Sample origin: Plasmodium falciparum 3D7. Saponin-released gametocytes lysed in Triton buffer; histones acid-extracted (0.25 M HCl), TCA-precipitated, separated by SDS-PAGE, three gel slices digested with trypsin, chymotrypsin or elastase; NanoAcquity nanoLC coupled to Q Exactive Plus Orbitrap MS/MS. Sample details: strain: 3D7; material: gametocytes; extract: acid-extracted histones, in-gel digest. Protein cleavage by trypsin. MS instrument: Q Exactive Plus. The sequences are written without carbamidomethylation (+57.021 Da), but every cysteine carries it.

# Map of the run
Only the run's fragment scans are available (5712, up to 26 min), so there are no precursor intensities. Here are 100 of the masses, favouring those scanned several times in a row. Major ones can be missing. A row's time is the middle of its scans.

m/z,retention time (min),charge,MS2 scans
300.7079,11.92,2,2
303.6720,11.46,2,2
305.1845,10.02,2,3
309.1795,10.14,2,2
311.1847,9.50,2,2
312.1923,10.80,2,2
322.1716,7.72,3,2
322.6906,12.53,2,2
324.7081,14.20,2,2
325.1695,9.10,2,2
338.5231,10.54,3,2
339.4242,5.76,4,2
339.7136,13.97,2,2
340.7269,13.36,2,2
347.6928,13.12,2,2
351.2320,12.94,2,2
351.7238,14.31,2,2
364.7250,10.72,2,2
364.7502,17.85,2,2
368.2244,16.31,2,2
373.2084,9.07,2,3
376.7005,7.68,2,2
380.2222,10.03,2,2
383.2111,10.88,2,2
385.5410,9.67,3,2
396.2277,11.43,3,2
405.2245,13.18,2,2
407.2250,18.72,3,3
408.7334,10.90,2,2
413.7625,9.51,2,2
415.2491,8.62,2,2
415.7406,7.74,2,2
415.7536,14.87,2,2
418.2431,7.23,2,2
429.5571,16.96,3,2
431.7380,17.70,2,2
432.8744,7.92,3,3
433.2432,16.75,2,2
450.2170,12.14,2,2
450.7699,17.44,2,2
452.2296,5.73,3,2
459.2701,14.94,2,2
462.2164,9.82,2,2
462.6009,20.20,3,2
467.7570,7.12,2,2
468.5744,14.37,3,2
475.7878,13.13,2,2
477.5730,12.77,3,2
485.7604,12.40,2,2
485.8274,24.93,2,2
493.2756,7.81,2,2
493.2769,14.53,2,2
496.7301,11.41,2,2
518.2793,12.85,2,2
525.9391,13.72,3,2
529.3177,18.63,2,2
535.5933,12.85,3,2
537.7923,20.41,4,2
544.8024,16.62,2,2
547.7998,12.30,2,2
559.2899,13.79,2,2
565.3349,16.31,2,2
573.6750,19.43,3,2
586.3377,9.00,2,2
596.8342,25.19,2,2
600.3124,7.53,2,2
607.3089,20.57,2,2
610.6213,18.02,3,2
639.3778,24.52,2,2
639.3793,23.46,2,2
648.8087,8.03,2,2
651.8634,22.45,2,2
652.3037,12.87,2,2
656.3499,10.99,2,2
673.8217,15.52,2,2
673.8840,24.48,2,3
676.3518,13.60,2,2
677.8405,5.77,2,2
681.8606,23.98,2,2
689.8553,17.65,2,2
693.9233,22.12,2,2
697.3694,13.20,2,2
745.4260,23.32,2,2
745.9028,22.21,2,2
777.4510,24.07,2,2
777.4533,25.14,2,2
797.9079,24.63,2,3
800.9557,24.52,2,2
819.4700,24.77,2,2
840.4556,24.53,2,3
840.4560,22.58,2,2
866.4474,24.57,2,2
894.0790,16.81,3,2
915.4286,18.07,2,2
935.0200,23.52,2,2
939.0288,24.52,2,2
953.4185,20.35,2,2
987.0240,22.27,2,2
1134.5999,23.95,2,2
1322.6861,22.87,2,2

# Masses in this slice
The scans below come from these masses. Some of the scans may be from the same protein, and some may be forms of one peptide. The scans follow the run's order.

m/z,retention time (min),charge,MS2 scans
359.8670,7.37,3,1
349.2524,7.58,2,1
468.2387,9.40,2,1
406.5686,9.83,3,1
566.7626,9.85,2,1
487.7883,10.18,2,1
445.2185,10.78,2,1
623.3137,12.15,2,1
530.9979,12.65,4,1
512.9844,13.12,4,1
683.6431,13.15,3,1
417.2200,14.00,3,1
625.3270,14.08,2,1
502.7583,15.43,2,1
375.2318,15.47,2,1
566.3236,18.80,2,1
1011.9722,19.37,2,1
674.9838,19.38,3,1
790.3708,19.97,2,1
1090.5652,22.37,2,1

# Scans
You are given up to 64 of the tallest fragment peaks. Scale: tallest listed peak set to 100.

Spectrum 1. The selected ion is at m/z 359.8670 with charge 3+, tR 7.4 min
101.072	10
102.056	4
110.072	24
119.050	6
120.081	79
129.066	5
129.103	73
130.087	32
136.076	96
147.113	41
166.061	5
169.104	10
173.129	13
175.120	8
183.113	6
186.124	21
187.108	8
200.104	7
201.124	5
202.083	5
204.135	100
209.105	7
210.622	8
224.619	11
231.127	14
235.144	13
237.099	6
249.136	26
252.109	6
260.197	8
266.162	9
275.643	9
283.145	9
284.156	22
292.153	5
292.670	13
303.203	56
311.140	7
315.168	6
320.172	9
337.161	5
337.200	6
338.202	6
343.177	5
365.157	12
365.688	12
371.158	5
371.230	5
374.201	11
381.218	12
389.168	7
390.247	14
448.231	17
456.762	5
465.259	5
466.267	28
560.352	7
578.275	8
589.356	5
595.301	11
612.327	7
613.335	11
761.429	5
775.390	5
Leading candidate: KHAQFYVGK 99%
From: 60S ribosomal protein L35ae, putative (PF3D7_1142600, Q8IHT9)
Peak assignments: 101.072 [imm Q]; 110.072 [imm H]; 120.081 [imm F]; 129.103 [y(1)-18]; 130.087 [y(1)-17]; 136.076 [imm Y]; 147.113 [y(1)]; 169.104 [b(3)^2]; 186.124 [y(2)-18]; 187.108 [y(2)-17]; 200.104 [AQ internal]; 204.135 [y(2)]; 209.105 [HA internal]; 224.619 [b(4)-17^2]; 249.136 [b(2)-17]; 266.162 [b(2)]; 283.145 [FY-28 internal]; 303.203 [y(3)]; 311.140 [FY internal]; 320.172 [b(3)-17]; 337.161 [HAQ internal]; 337.200 [b(3)]; 448.231 [b(4)-17]; 465.259 [b(4)]; 466.267 [y(4)]; 595.301 [b(5)-17]; 612.327 [b(5)]; 613.335 [y(5)]; 775.390 [b(6)]

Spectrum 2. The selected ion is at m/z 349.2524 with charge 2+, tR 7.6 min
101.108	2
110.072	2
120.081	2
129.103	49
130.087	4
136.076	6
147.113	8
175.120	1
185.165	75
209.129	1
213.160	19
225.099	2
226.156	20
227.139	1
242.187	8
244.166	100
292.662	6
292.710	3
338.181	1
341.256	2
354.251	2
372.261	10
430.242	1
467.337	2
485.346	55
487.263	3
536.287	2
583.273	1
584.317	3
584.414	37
Leading candidate: no confident match

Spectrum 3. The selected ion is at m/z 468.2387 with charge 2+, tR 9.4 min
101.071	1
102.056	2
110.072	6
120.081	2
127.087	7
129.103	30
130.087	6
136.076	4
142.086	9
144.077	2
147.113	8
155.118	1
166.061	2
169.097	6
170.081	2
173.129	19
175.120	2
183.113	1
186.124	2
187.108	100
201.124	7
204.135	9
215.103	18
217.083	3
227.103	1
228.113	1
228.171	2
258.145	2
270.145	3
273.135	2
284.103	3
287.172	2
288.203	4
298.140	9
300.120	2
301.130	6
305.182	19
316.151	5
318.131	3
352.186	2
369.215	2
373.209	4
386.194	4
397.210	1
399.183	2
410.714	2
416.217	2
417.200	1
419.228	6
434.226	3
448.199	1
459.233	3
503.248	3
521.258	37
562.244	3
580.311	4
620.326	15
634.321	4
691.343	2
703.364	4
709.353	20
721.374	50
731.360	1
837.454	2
Leading candidate: DVTVSETGK 99%
From: Trailer hitch homolog, putative (PF3D7_1474900, Q8IK89)
Peak assignments: 102.056 [imm E]; 129.103 [y(1)-18]; 130.087 [y(1)-17]; 147.113 [y(1)]; 173.129 [VT-28 internal]; 183.113 [VT-18 internal]; 186.124 [y(2)-18]; 187.108 [a(2)]; 201.124 [VT internal]; 204.135 [y(2)]; 215.103 [b(2)]; 217.083 [SE internal]; 287.172 [y(3)-18]; 298.140 [b(3)-18]; 300.120 [SET-18 internal]; 305.182 [y(3)]; 316.151 [b(3)]; 318.131 [SET internal]; 352.186 [y(7)-18^2]; 397.210 [b(4)-18]; 416.217 [y(4)-18]; 417.200 [y(4)-17]; 434.226 [y(4)]; 459.233 [precursor-18^2]; 503.248 [y(5)-18]; 521.258 [y(5)]; 620.326 [y(6)]; 703.364 [y(7)-18]; 721.374 [y(7)]

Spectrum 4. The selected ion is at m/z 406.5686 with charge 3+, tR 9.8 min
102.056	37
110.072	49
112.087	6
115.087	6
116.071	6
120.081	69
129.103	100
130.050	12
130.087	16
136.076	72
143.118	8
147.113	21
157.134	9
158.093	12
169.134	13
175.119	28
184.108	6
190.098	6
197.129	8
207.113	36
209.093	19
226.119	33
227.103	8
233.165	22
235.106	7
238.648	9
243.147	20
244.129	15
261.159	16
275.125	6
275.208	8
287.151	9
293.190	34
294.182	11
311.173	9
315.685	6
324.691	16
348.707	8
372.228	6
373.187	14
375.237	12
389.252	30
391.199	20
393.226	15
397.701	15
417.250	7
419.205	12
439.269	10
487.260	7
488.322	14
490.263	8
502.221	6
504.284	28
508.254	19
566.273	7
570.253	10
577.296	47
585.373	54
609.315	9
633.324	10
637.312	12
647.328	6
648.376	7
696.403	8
Leading candidate: DKFLEPVNKK 99%
From: 60S ribosomal protein L27 (PF3D7_1460700, Q8IKM5)
Peak assignments: 102.056 [imm E]; 120.081 [imm F]; 129.103 [y(1)-18]; 130.087 [y(1)-17]; 147.113 [y(1)]; 226.119 [b(2)-18]; 227.103 [b(2)-17]; 244.129 [b(2)]; 275.208 [y(2)]; 293.190 [y(5)^2]; 311.173 [PVN internal]; 348.707 [y(6)-18^2]; 372.228 [y(3)-17]; 373.187 [b(3)-18]; 389.252 [y(3)]; 391.199 [b(3)]; 439.269 [PVNK internal]; 487.260 [b(4)-17]; 488.322 [y(4)]; 504.284 [b(4)]; 585.373 [y(5)]; 633.324 [b(5)]; 696.403 [y(6)-18]

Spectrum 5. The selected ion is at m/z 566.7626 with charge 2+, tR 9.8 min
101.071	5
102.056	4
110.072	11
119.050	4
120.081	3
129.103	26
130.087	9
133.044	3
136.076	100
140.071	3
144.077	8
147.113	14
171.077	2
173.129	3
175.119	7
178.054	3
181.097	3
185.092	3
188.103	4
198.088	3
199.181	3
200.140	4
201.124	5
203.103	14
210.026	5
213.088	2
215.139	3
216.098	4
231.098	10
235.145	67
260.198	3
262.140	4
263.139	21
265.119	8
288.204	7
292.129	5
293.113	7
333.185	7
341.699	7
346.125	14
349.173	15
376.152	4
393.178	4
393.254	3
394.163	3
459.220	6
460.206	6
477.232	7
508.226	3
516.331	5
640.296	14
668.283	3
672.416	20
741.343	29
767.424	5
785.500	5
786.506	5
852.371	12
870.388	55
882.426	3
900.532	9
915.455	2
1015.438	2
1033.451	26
Leading candidate: VYETYQSDK 99%
From: Plasmodium RESA N-terminal domain-containing protein (PF3D7_1148700, Q8IHN7)
Peak assignments: 101.071 [imm Q]; 102.056 [imm E]; 129.103 [y(1)-18]; 130.087 [y(1)-17]; 136.076 [imm Y]; 147.113 [y(1)]; 188.103 [QS-28 internal]; 198.088 [QS-18 internal]; 203.103 [ET-28 internal]; 213.088 [ET-18 internal]; 216.098 [QS internal]; 231.098 [ET internal]; 235.145 [a(2)]; 262.140 [y(2)]; 263.139 [b(2)]; 265.119 [TY internal]; 292.129 [YQ internal]; 293.113 [YE internal]; 349.173 [y(3)]; 376.152 [YET-18 internal]; 393.178 [TYQ internal]; 394.163 [YET internal]; 459.220 [y(4)-18]; 460.206 [y(4)-17]; 477.232 [y(4)]; 508.226 [y(8)-18^2]; 640.296 [y(5)]; 741.343 [y(6)]; 852.371 [y(7)-18]; 870.388 [y(7)]; 1015.438 [y(8)-18]; 1033.451 [y(8)]

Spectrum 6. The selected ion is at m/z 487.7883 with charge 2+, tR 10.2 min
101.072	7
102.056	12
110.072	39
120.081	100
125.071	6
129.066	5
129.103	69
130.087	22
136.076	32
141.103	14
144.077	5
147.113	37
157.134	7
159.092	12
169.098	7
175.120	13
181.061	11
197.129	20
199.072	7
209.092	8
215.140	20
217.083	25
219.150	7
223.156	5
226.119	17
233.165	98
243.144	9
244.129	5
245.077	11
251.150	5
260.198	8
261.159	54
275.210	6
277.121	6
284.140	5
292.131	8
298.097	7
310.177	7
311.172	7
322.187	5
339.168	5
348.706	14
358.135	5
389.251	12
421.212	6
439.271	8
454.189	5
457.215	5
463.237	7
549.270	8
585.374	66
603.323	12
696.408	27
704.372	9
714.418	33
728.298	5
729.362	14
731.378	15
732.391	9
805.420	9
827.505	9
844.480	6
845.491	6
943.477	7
Compared with scan 4, the neutral mass is about 243.12 Da lighter. Shared peaks include scan 4's y(1), y(2), y(3) and y(5). Shifted by that mass: scan 4's b(4) to 261.159 (b(2) here).
Leading candidate: FLEPVNKK 95%
From: 60S ribosomal protein L27 (PF3D7_1460700, Q8IKM5)
Peak assignments: 102.056 [imm E]; 120.081 [imm F]; 129.103 [y(1)-18]; 130.087 [y(1)-17]; 147.113 [y(1)]; 197.129 [PV internal]; 233.165 [a(2)]; 243.144 [NK internal]; 261.159 [b(2)]; 275.210 [y(2)]; 311.172 [PVN internal]; 348.706 [y(6)-18^2]; 389.251 [y(3)]; 439.271 [PVNK internal]; 585.374 [y(5)]; 696.408 [y(6)-18]; 714.418 [y(6)]; 827.505 [y(7)]

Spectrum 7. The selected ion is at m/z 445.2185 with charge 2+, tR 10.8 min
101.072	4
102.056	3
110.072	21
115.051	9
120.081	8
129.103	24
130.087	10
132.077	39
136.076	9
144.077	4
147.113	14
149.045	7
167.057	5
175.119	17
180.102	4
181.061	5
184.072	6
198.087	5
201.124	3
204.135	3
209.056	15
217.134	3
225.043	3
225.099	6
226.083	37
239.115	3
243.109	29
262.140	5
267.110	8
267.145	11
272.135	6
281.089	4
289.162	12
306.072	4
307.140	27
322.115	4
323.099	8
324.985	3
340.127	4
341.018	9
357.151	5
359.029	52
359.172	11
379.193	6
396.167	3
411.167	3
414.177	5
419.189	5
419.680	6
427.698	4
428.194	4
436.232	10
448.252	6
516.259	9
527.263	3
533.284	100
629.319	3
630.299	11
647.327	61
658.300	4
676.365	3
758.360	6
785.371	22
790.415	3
Leading candidate: NQNPFNR 99%
From: Trailer hitch homolog, putative (PF3D7_1474900, Q8IK89)
Peak assignments: 101.072 [imm Q]; 120.081 [imm F]; 175.119 [y(1)]; 225.099 [b(2)-18]; 226.083 [b(2)-17]; 243.109 [b(2)]; 267.145 [y(4)^2]; 272.135 [y(2)-17]; 289.162 [y(2)]; 340.127 [b(3)-17]; 357.151 [b(3)]; 359.172 [NPF internal]; 436.232 [y(3)]; 516.259 [y(4)-17]; 533.284 [y(4)]; 630.299 [y(5)-17]; 647.327 [y(5)]; 758.360 [y(6)-17]

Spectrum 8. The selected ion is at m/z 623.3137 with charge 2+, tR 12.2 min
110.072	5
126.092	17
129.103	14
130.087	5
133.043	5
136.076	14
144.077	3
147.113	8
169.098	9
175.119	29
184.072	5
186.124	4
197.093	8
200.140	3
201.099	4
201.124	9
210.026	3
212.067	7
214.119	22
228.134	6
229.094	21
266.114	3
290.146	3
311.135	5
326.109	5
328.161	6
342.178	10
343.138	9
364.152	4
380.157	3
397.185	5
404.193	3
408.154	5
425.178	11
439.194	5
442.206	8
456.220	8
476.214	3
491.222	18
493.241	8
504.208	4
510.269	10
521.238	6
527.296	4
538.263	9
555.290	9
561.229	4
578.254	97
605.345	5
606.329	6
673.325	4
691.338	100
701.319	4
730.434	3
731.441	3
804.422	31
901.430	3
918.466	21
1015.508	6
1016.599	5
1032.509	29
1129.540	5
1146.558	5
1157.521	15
Leading candidate: VNNNLISSNDR 99%
From: Trailer hitch homolog, putative (PF3D7_1474900, Q8IK89)
Peak assignments: 175.119 [y(1)]; 186.124 [a(2)]; 197.093 [b(2)-17]; 200.140 [NL-28 internal]; 201.099 [NN-28 internal]; 201.124 [IS internal]; 214.119 [b(2)]; 228.134 [NL internal]; 229.094 [NN internal]; 290.146 [y(2)]; 311.135 [b(3)-17]; 328.161 [b(3)]; 342.178 [NNL internal]; 343.138 [NNN internal]; 404.193 [y(3)]; 425.178 [b(4)-17]; 442.206 [b(4)]; 456.220 [NNNL internal]; 491.222 [y(4)]; 527.296 [a(5)]; 538.263 [b(5)-17]; 555.290 [b(5)]; 561.229 [y(5)-17]; 578.254 [y(5)]; 673.325 [y(6)-18]; 691.338 [y(6)]; 804.422 [y(7)]; 918.466 [y(8)]; 1032.509 [y(9)]; 1146.558 [y(10)]

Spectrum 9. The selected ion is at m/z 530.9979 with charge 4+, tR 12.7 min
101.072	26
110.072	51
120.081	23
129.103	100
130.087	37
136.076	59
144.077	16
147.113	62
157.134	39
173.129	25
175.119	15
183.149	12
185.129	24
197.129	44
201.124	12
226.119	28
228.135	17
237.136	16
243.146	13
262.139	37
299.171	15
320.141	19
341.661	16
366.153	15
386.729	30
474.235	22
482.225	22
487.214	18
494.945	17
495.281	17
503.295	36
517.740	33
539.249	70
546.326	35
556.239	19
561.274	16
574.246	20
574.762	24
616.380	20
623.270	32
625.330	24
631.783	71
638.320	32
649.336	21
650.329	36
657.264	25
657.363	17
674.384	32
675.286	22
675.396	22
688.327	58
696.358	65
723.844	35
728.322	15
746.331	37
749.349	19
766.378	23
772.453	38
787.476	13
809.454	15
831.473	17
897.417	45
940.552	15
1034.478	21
Leading candidate: NKEDSTALNNHMQVGGYDK 99%
From: Trailer hitch homolog, putative (PF3D7_1474900, Q8IK89)
Peak assignments: 101.072 [imm Q]; 110.072 [imm H]; 129.103 [y(1)-18]; 130.087 [y(1)-17]; 136.076 [imm Y]; 147.113 [y(1)]; 157.134 [AL-28 internal]; 185.129 [AL internal]; 226.119 [b(2)-17]; 228.135 [LN internal]; 243.146 [b(2)]; 262.139 [y(2)]; 299.171 [ALN internal]; 366.153 [NNH internal]; 482.225 [y(4)]; 487.214 [b(4)]; 517.740 [y(9)^2]; 539.249 [y(5)]; 556.239 [b(5)-18]; 574.246 [b(5)]; 574.762 [y(10)^2]; 623.270 [y(11)-17^2]; 631.783 [y(11)^2]; 638.320 [y(6)]; 675.286 [b(6)]; 688.327 [y(12)^2]; 723.844 [y(13)^2]; 728.322 [b(7)-18]; 746.331 [b(7)]; 749.349 [y(7)-17]; 766.378 [y(7)]; 897.417 [y(8)]; 1034.478 [y(9)]

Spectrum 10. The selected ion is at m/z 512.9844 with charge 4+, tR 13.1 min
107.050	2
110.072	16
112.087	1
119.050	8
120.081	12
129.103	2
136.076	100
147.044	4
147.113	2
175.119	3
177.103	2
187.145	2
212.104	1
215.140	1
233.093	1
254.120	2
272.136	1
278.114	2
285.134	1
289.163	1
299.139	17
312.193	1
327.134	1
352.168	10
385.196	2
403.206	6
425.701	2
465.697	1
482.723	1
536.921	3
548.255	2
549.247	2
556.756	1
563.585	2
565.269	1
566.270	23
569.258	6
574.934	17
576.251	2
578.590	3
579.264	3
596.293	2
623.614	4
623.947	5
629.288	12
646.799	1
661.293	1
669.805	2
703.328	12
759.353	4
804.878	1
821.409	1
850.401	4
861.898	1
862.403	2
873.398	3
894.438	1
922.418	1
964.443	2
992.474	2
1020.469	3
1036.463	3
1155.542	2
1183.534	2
Leading candidate: YYNNRPNYNFHYNNR 99%
From: Trailer hitch homolog, putative (PF3D7_1474900, Q8IK89)
Peak assignments: 110.072 [imm H]; 112.087 [imm R-17]; 120.081 [imm F]; 136.076 [imm Y]; 175.119 [y(1)]; 212.104 [PN internal]; 272.136 [y(2)-17]; 278.114 [YN internal]; 285.134 [FH internal]; 289.163 [y(2)]; 299.139 [a(2)]; 327.134 [b(2)]; 352.168 [y(5)^2]; 385.196 [y(3)-18]; 403.206 [y(3)]; 425.701 [y(6)^2]; 482.723 [y(7)^2]; 536.921 [y(12)^3]; 548.255 [y(4)-18]; 549.247 [y(4)-17]; 566.270 [y(4)]; 574.934 [y(13)^3]; 629.288 [y(14)^3]; 661.293 [y(10)-17^2]; 669.805 [y(10)^2]; 703.328 [y(5)]; 804.878 [y(12)^2]; 850.401 [y(6)]; 861.898 [y(13)^2]; 862.403 [y(13)^2+i]; 922.418 [b(7)]; 964.443 [y(7)]

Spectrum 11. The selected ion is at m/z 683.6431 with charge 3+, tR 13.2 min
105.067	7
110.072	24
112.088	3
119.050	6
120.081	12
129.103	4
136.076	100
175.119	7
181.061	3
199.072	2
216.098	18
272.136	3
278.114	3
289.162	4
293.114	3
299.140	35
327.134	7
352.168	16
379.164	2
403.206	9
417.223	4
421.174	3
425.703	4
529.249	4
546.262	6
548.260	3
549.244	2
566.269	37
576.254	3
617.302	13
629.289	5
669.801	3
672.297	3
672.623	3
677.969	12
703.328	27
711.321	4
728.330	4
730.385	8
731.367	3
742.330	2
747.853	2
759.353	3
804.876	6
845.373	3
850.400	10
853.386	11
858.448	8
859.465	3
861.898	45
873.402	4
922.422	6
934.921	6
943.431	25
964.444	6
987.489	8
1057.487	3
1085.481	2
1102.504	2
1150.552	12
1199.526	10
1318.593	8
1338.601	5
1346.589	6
The same neutral mass as scan 10, at another charge and at about the same time. The peaks in common include that scan's y(5)^2, y(6), y(6)^2, y(7), y(10)^2, y(12)^2, y(13)^2 and y(14)^3.
Leading candidate: YYNNRPNYNFHYNNR 99%
From: Trailer hitch homolog, putative (PF3D7_1474900, Q8IK89)
Peak assignments: 110.072 [imm H]; 112.088 [imm R-17]; 120.081 [imm F]; 136.076 [imm Y]; 175.119 [y(1)]; 272.136 [y(2)-17]; 278.114 [YN internal]; 289.162 [y(2)]; 299.140 [a(2)]; 327.134 [b(2)]; 352.168 [y(5)^2]; 403.206 [y(3)]; 425.703 [y(6)^2]; 548.260 [y(4)-18]; 549.244 [y(4)-17]; 566.269 [y(4)]; 629.289 [y(14)^3]; 669.801 [y(10)^2]; 677.969 [precursor-17^3]; 703.328 [y(5)]; 711.321 [b(5)]; 742.330 [b(11)^2]; 747.853 [y(11)^2]; 804.876 [y(12)^2]; 850.400 [y(6)]; 853.386 [y(13)-17^2]; 861.898 [y(13)^2]; 922.422 [b(7)]; 934.921 [y(14)-17^2]; 943.431 [y(14)^2]; 964.444 [y(7)]; 1057.487 [a(8)]; 1085.481 [b(8)]; 1199.526 [b(9)]; 1318.593 [a(10)]; 1338.601 [y(10)]; 1346.589 [b(10)]

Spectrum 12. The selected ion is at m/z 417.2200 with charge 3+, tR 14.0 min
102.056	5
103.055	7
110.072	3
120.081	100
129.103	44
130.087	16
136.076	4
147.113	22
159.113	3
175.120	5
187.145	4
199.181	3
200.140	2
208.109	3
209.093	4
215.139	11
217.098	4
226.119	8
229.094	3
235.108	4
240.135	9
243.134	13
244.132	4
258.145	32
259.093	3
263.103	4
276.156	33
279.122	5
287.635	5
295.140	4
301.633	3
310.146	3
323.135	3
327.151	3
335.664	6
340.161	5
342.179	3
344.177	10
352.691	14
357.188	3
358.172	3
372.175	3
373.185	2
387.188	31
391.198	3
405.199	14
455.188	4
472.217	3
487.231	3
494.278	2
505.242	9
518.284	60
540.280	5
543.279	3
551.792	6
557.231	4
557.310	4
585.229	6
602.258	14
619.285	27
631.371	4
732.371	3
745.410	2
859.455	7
Leading candidate: FDKNNILEEK 99%
From: Trailer hitch homolog, putative (PF3D7_1474900, Q8IK89)
Peak assignments: 102.056 [imm E]; 120.081 [imm F]; 129.103 [y(1)-18]; 130.087 [y(1)-17]; 147.113 [y(1)]; 215.139 [LE-28 internal]; 229.094 [NN internal]; 235.108 [a(2)]; 243.134 [LE internal]; 244.132 [DK internal]; 258.145 [y(2)-18]; 259.093 [EE internal]; 263.103 [b(2)]; 276.156 [y(2)]; 301.633 [b(5)-17^2]; 310.146 [b(5)^2]; 342.179 [NNI internal]; 357.188 [KNN internal]; 358.172 [b(6)-17^2]; 372.175 [LEE internal]; 373.185 [b(3)-18]; 387.188 [y(3)-18]; 391.198 [b(3)]; 405.199 [y(3)]; 472.217 [DKNN internal]; 487.231 [b(4)-18]; 494.278 [y(8)^2]; 505.242 [b(4)]; 518.284 [y(4)]; 543.279 [y(9)-17^2]; 551.792 [y(9)^2]; 602.258 [b(5)-17]; 619.285 [b(5)]; 631.371 [y(5)]; 732.371 [b(6)]; 745.410 [y(6)]; 859.455 [y(7)]

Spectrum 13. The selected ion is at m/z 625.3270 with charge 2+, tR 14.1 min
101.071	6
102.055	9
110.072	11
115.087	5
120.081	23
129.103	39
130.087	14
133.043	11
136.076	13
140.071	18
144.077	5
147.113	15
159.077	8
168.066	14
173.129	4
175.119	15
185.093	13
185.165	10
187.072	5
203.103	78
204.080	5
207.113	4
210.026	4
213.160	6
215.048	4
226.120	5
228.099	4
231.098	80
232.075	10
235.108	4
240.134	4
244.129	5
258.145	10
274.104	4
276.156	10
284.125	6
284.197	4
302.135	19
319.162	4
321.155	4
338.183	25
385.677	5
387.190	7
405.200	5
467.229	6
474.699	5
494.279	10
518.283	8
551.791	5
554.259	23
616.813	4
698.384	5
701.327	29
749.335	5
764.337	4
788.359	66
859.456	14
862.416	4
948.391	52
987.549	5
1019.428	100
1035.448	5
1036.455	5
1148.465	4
The same neutral mass as scan 12, in a different charge state and at about the same time. Recurring here: that scan's y(1), y(2), y(3), y(4), y(7), y(8)^2 and y(9)^2.
Leading candidate: FDKNNILEEK 90%
From: Trailer hitch homolog, putative (PF3D7_1474900, Q8IK89)
Peak assignments: 102.055 [imm E]; 120.081 [imm F]; 129.103 [y(1)-18]; 130.087 [y(1)-17]; 147.113 [y(1)]; 235.108 [a(2)]; 258.145 [y(2)-18]; 276.156 [y(2)]; 387.190 [y(3)-18]; 405.200 [y(3)]; 494.279 [y(8)^2]; 518.283 [y(4)]; 551.791 [y(9)^2]; 616.813 [precursor-17^2]; 859.456 [y(7)]; 987.549 [y(8)]

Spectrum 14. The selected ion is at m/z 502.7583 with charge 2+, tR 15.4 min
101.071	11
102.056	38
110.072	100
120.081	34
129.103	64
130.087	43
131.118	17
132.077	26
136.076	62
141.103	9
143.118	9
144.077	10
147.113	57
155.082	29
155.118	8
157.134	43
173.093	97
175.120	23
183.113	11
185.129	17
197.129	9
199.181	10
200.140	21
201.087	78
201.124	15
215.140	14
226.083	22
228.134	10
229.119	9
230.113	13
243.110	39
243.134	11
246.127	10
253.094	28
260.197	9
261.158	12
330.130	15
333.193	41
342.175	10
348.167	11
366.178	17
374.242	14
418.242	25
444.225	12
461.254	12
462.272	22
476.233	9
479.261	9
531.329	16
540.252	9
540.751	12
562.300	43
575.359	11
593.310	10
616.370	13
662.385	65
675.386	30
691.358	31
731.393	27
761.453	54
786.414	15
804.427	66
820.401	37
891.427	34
Leading candidate: AEELTQWK 99%
From: Nucleoside diphosphate kinase (PF3D7_1366500, Q8ID43)
Peak assignments: 101.071 [imm Q]; 102.056 [imm E]; 129.103 [y(1)-18]; 130.087 [y(1)-17]; 147.113 [y(1)]; 173.093 [a(2)]; 201.087 [b(2)]; 330.130 [b(3)]; 333.193 [y(2)]; 444.225 [y(3)-17]; 461.254 [y(3)]; 562.300 [y(4)]; 675.386 [y(5)]; 786.414 [y(6)-18]; 804.427 [y(6)]

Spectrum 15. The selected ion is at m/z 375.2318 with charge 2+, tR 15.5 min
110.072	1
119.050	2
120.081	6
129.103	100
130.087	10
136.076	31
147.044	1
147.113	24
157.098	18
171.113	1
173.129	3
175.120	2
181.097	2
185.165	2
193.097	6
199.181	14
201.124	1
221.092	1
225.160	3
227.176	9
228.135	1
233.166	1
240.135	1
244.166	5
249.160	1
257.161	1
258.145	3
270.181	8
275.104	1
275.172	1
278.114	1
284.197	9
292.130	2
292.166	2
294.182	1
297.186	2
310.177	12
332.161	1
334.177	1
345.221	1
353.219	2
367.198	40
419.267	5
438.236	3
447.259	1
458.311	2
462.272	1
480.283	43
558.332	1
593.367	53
Leading candidate: GVILGYK 80%
From: 60S ribosomal protein L35ae, putative (PF3D7_1142600, Q8IHT9), if the peptide is right
Peak assignments: 129.103 [a(2)]; 130.087 [y(1)-17]; 136.076 [imm Y]; 147.113 [y(1)]; 157.098 [b(2)]; 171.113 [LG internal]; 193.097 [GY-28 internal]; 199.181 [IL-28 internal]; 221.092 [GY internal]; 227.176 [IL internal]; 270.181 [b(3)]; 284.197 [ILG internal]; 292.166 [y(2)-18]; 297.186 [y(5)^2]; 310.177 [y(2)]; 334.177 [LGY internal]; 367.198 [y(3)]; 447.259 [ILGY internal]; 462.272 [y(4)-18]; 480.283 [y(4)]; 593.367 [y(5)]

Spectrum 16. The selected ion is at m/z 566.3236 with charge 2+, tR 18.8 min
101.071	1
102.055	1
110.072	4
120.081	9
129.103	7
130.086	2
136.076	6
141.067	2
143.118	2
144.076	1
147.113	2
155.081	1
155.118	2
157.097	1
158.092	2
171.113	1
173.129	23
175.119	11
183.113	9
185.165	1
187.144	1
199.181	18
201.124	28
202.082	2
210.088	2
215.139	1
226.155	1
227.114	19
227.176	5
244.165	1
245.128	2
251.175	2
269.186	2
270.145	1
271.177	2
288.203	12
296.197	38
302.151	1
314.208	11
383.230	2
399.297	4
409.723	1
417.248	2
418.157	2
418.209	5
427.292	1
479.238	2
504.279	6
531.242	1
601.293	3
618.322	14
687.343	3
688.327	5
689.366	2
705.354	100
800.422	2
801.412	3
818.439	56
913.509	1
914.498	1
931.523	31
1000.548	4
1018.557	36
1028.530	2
Leading candidate: ISLISNSEIR 99%
From: Trailer hitch homolog, putative (PF3D7_1474900, Q8IK89)
Peak assignments: 102.055 [imm E]; 158.092 [y(1)-17]; 173.129 [a(2)]; 175.119 [y(1)]; 183.113 [b(2)-18]; 199.181 [LI-28 internal]; 201.124 [b(2)]; 202.082 [SN internal]; 227.176 [LI internal]; 271.177 [y(2)-17]; 288.203 [y(2)]; 296.197 [b(3)-18]; 314.208 [b(3)]; 399.297 [a(4)]; 409.723 [y(7)^2]; 417.248 [y(3)]; 418.157 [SNSE internal]; 427.292 [b(4)]; 504.279 [y(4)]; 601.293 [y(5)-17]; 618.322 [y(5)]; 687.343 [y(6)-18]; 688.327 [y(6)-17]; 705.354 [y(6)]; 800.422 [y(7)-18]; 801.412 [y(7)-17]; 818.439 [y(7)]; 913.509 [y(8)-18]; 914.498 [y(8)-17]; 931.523 [y(8)]; 1000.548 [y(9)-18]; 1018.557 [y(9)]

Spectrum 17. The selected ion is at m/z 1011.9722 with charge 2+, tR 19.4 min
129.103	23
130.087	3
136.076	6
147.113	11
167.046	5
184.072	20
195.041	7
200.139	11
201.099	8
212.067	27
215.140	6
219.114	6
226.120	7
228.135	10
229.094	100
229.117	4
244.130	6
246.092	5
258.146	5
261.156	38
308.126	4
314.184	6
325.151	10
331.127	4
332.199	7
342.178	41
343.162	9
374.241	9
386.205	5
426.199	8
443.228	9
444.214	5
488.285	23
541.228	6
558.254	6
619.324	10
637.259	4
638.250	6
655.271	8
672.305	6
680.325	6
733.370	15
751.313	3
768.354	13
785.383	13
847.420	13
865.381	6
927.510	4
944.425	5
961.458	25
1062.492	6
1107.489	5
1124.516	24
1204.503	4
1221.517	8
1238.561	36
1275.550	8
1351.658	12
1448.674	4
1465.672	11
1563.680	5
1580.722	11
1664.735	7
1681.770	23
Leading candidate: NNITDNLNYNNNMNINK 99%
From: Trailer hitch homolog, putative (PF3D7_1474900, Q8IK89)
Peak assignments: 129.103 [y(1)-18]; 130.087 [y(1)-17]; 136.076 [imm Y]; 147.113 [y(1)]; 200.139 [NI-28 internal]; 201.099 [a(2)]; 212.067 [b(2)-17]; 215.140 [IT internal]; 228.135 [NI internal]; 229.094 [b(2)]; 244.130 [y(2)-17]; 246.092 [NM internal]; 261.156 [y(2)]; 314.184 [a(3)]; 325.151 [b(3)-17]; 331.127 [TDN internal]; 342.178 [b(3)]; 343.162 [DNL internal]; 374.241 [y(3)]; 426.199 [b(4)-17]; 443.228 [b(4)]; 444.214 [NITD internal]; 488.285 [y(4)]; 541.228 [b(5)-17]; 558.254 [b(5)]; 619.324 [y(5)]; 655.271 [b(6)-17]; 672.305 [b(6)]; 733.370 [y(6)]; 768.354 [b(7)-17]; 785.383 [b(7)]; 847.420 [y(7)]; 944.425 [y(8)-17]; 961.458 [y(8)]; 1062.492 [b(9)]; 1107.489 [y(9)-17]; 1124.516 [y(9)]; 1238.561 [y(10)]; 1351.658 [y(11)]; 1448.674 [y(12)-17]; 1465.672 [y(12)]; 1563.680 [y(13)-17]; 1580.722 [y(13)]; 1664.735 [y(14)-17]; 1681.770 [y(14)]

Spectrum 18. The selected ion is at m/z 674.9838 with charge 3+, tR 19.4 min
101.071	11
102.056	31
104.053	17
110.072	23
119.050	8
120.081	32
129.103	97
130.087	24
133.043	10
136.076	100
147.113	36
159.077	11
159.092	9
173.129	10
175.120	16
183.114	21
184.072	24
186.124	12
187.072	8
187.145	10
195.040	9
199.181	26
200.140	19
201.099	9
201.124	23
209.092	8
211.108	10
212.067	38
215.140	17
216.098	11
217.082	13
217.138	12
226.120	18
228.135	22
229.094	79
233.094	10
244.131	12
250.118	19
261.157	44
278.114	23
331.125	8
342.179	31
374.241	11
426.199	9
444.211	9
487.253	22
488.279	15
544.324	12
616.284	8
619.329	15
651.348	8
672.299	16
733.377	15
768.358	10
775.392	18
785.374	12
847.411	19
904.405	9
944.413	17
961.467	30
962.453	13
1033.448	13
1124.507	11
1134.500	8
The same neutral mass as scan 17, in a different charge state and at about the same time. Recurring here: scan 17's y(2), y(3), y(4), y(5), y(6), y(7), y(8) and y(9).
Leading candidate: NNITDNLNYNNNMNINK 99%
From: Trailer hitch homolog, putative (PF3D7_1474900, Q8IK89)
Peak assignments: 104.053 [imm M]; 129.103 [y(1)-18]; 130.087 [y(1)-17]; 136.076 [imm Y]; 147.113 [y(1)]; 187.145 [IT-28 internal]; 200.140 [NI-28 internal]; 201.099 [a(2)]; 212.067 [b(2)-17]; 215.140 [IT internal]; 217.082 [TD internal]; 228.135 [NI internal]; 229.094 [b(2)]; 244.131 [y(2)-17]; 250.118 [NY-28 internal]; 261.157 [y(2)]; 278.114 [NY internal]; 331.125 [TDN internal]; 342.179 [b(3)]; 374.241 [y(3)]; 426.199 [b(4)-17]; 444.211 [NITD internal]; 488.279 [y(4)]; 619.329 [y(5)]; 672.299 [b(6)]; 733.377 [y(6)]; 768.358 [b(7)-17]; 785.374 [b(7)]; 847.411 [y(7)]; 944.413 [y(8)-17]; 961.467 [y(8)]; 1124.507 [y(9)]

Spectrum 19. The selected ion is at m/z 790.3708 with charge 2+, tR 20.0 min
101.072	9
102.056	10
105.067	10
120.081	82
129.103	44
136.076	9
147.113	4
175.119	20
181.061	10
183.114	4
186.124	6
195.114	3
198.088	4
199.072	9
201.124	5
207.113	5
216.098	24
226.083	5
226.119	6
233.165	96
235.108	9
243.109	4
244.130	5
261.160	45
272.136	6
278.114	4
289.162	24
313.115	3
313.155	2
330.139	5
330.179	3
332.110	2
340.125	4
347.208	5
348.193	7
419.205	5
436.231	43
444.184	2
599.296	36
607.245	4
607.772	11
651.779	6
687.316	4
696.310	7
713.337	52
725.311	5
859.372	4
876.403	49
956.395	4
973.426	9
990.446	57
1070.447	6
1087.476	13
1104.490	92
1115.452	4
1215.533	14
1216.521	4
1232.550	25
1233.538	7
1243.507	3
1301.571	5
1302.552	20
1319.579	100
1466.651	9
Leading candidate: IFSQNNYNYFNR 99%
From: Trailer hitch homolog, putative (PF3D7_1474900, Q8IK89)
Peak assignments: 101.072 [imm Q]; 120.081 [imm F]; 136.076 [imm Y]; 175.119 [y(1)]; 198.088 [SQ-18 internal]; 207.113 [FS-28 internal]; 216.098 [SQ internal]; 233.165 [a(2)]; 235.108 [FS internal]; 243.109 [QN internal]; 261.160 [b(2)]; 272.136 [y(2)-17]; 278.114 [NY internal]; 289.162 [y(2)]; 330.139 [SQN internal]; 330.179 [b(3)-18]; 348.193 [b(3)]; 419.205 [y(3)-17]; 436.231 [y(3)]; 444.184 [SQNN internal]; 599.296 [y(4)]; 651.779 [y(10)-17^2]; 687.316 [b(6)-17]; 696.310 [y(5)-17]; 713.337 [y(5)]; 725.311 [y(11)-17^2]; 859.372 [y(6)-17]; 876.403 [y(6)]; 973.426 [y(7)-17]; 990.446 [y(7)]; 1104.490 [y(8)]; 1215.533 [y(9)-17]; 1232.550 [y(9)]; 1301.571 [y(10)-18]; 1302.552 [y(10)-17]; 1319.579 [y(10)]; 1466.651 [y(11)]

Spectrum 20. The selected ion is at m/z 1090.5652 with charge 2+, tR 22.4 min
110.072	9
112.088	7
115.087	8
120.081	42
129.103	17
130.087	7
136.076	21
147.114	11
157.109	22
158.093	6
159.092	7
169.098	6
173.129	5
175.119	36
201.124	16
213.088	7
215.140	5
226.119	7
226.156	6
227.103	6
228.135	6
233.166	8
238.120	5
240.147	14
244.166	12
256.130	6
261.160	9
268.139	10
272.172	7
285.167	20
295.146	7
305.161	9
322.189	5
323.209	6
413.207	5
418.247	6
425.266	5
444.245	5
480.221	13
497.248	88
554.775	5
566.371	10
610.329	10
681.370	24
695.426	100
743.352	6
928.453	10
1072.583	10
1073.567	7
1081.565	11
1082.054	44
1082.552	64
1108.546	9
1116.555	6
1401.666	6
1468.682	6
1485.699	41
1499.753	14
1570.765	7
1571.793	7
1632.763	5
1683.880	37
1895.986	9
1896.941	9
Leading candidate: RQPDIAPSNEVYDFIIFR 99%
From: Trailer hitch homolog, putative (PF3D7_1474900, Q8IK89)
Peak assignments: 112.088 [imm R-17]; 120.081 [imm F]; 136.076 [imm Y]; 157.109 [y(1)-18]; 158.093 [y(1)-17]; 169.098 [AP internal]; 175.119 [y(1)]; 213.088 [PD internal]; 226.119 [QP internal]; 233.166 [FI-28 internal]; 238.120 [APS-18 internal]; 256.130 [APS internal]; 261.160 [FI internal]; 268.139 [b(2)-17]; 285.167 [b(2)]; 305.161 [y(2)-17]; 322.189 [y(2)]; 418.247 [y(3)-17]; 480.221 [b(4)-17]; 497.248 [b(4)]; 554.775 [b(10)^2]; 610.329 [b(5)]; 681.370 [b(6)]; 695.426 [y(5)]; 743.352 [b(13)^2]; 1072.583 [y(8)]; 1081.565 [precursor-18^2]; 1082.054 [precursor-17^2]; 1082.552 [precursor-17^2+i]; 1108.546 [b(10)]; 1468.682 [b(13)-17]; 1485.699 [b(13)]; 1499.753 [y(12)]; 1632.763 [b(14)]; 1683.880 [y(14)]; 1895.986 [y(16)]

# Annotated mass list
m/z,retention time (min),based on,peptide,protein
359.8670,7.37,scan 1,KHAQFYVGK,"60S ribosomal protein L35ae, putative (Q8IHT9)"
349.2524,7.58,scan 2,unknown,-
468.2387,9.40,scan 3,DVTVSETGK,"Trailer hitch homolog, putative (Q8IK89)"
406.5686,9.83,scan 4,DKFLEPVNKK,60S ribosomal protein L27 (Q8IKM5)
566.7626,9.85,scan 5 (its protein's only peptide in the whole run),VYETYQSDK,Plasmodium RESA N-terminal domain-containing protein (Q8IHN7) (rests on one peptide)
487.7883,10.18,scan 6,FLEPVNKK,60S ribosomal protein L27 (Q8IKM5)
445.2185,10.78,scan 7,NQNPFNR,"Trailer hitch homolog, putative (Q8IK89)"
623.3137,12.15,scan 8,VNNNLISSNDR,"Trailer hitch homolog, putative (Q8IK89)"
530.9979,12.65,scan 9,NKEDSTALNNHMQVGGYDK,"Trailer hitch homolog, putative (Q8IK89)"
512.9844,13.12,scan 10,YYNNRPNYNFHYNNR,"Trailer hitch homolog, putative (Q8IK89)"
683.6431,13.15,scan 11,YYNNRPNYNFHYNNR,"Trailer hitch homolog, putative (Q8IK89)"
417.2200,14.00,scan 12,FDKNNILEEK,"Trailer hitch homolog, putative (Q8IK89)"
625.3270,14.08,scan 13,FDKNNILEEK,"Trailer hitch homolog, putative (Q8IK89)"
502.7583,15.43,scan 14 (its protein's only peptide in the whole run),AEELTQWK,Nucleoside diphosphate kinase (Q8ID43) (rests on one peptide)
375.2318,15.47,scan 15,GVILGYK (uncertain),"60S ribosomal protein L35ae, putative (Q8IHT9), if the peptide is right"
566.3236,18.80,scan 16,ISLISNSEIR,"Trailer hitch homolog, putative (Q8IK89)"
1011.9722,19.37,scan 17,NNITDNLNYNNNMNINK,"Trailer hitch homolog, putative (Q8IK89)"
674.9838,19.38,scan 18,NNITDNLNYNNNMNINK,"Trailer hitch homolog, putative (Q8IK89)"
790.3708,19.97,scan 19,IFSQNNYNYFNR,"Trailer hitch homolog, putative (Q8IK89)"
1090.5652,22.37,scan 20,RQPDIAPSNEVYDFIIFR,"Trailer hitch homolog, putative (Q8IK89)"

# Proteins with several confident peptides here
- Scans 3, 7, 8, 9, 10, 11, 12, 13, 16, 17, 18, 19 and 20: 10 peptides of Trailer hitch homolog, putative (PF3D7_1474900, Q8IK89). These scans cover residues 14-23, 52-69, 75-83, 102-118, 122-132, 139-153, 213-241 and 306-324 of its 328 residues.
- Scans 4 and 6: 2 peptides of 60S ribosomal protein L27 (PF3D7_1460700, Q8IKM5). These scans cover residues 120-129 of its 146 residues.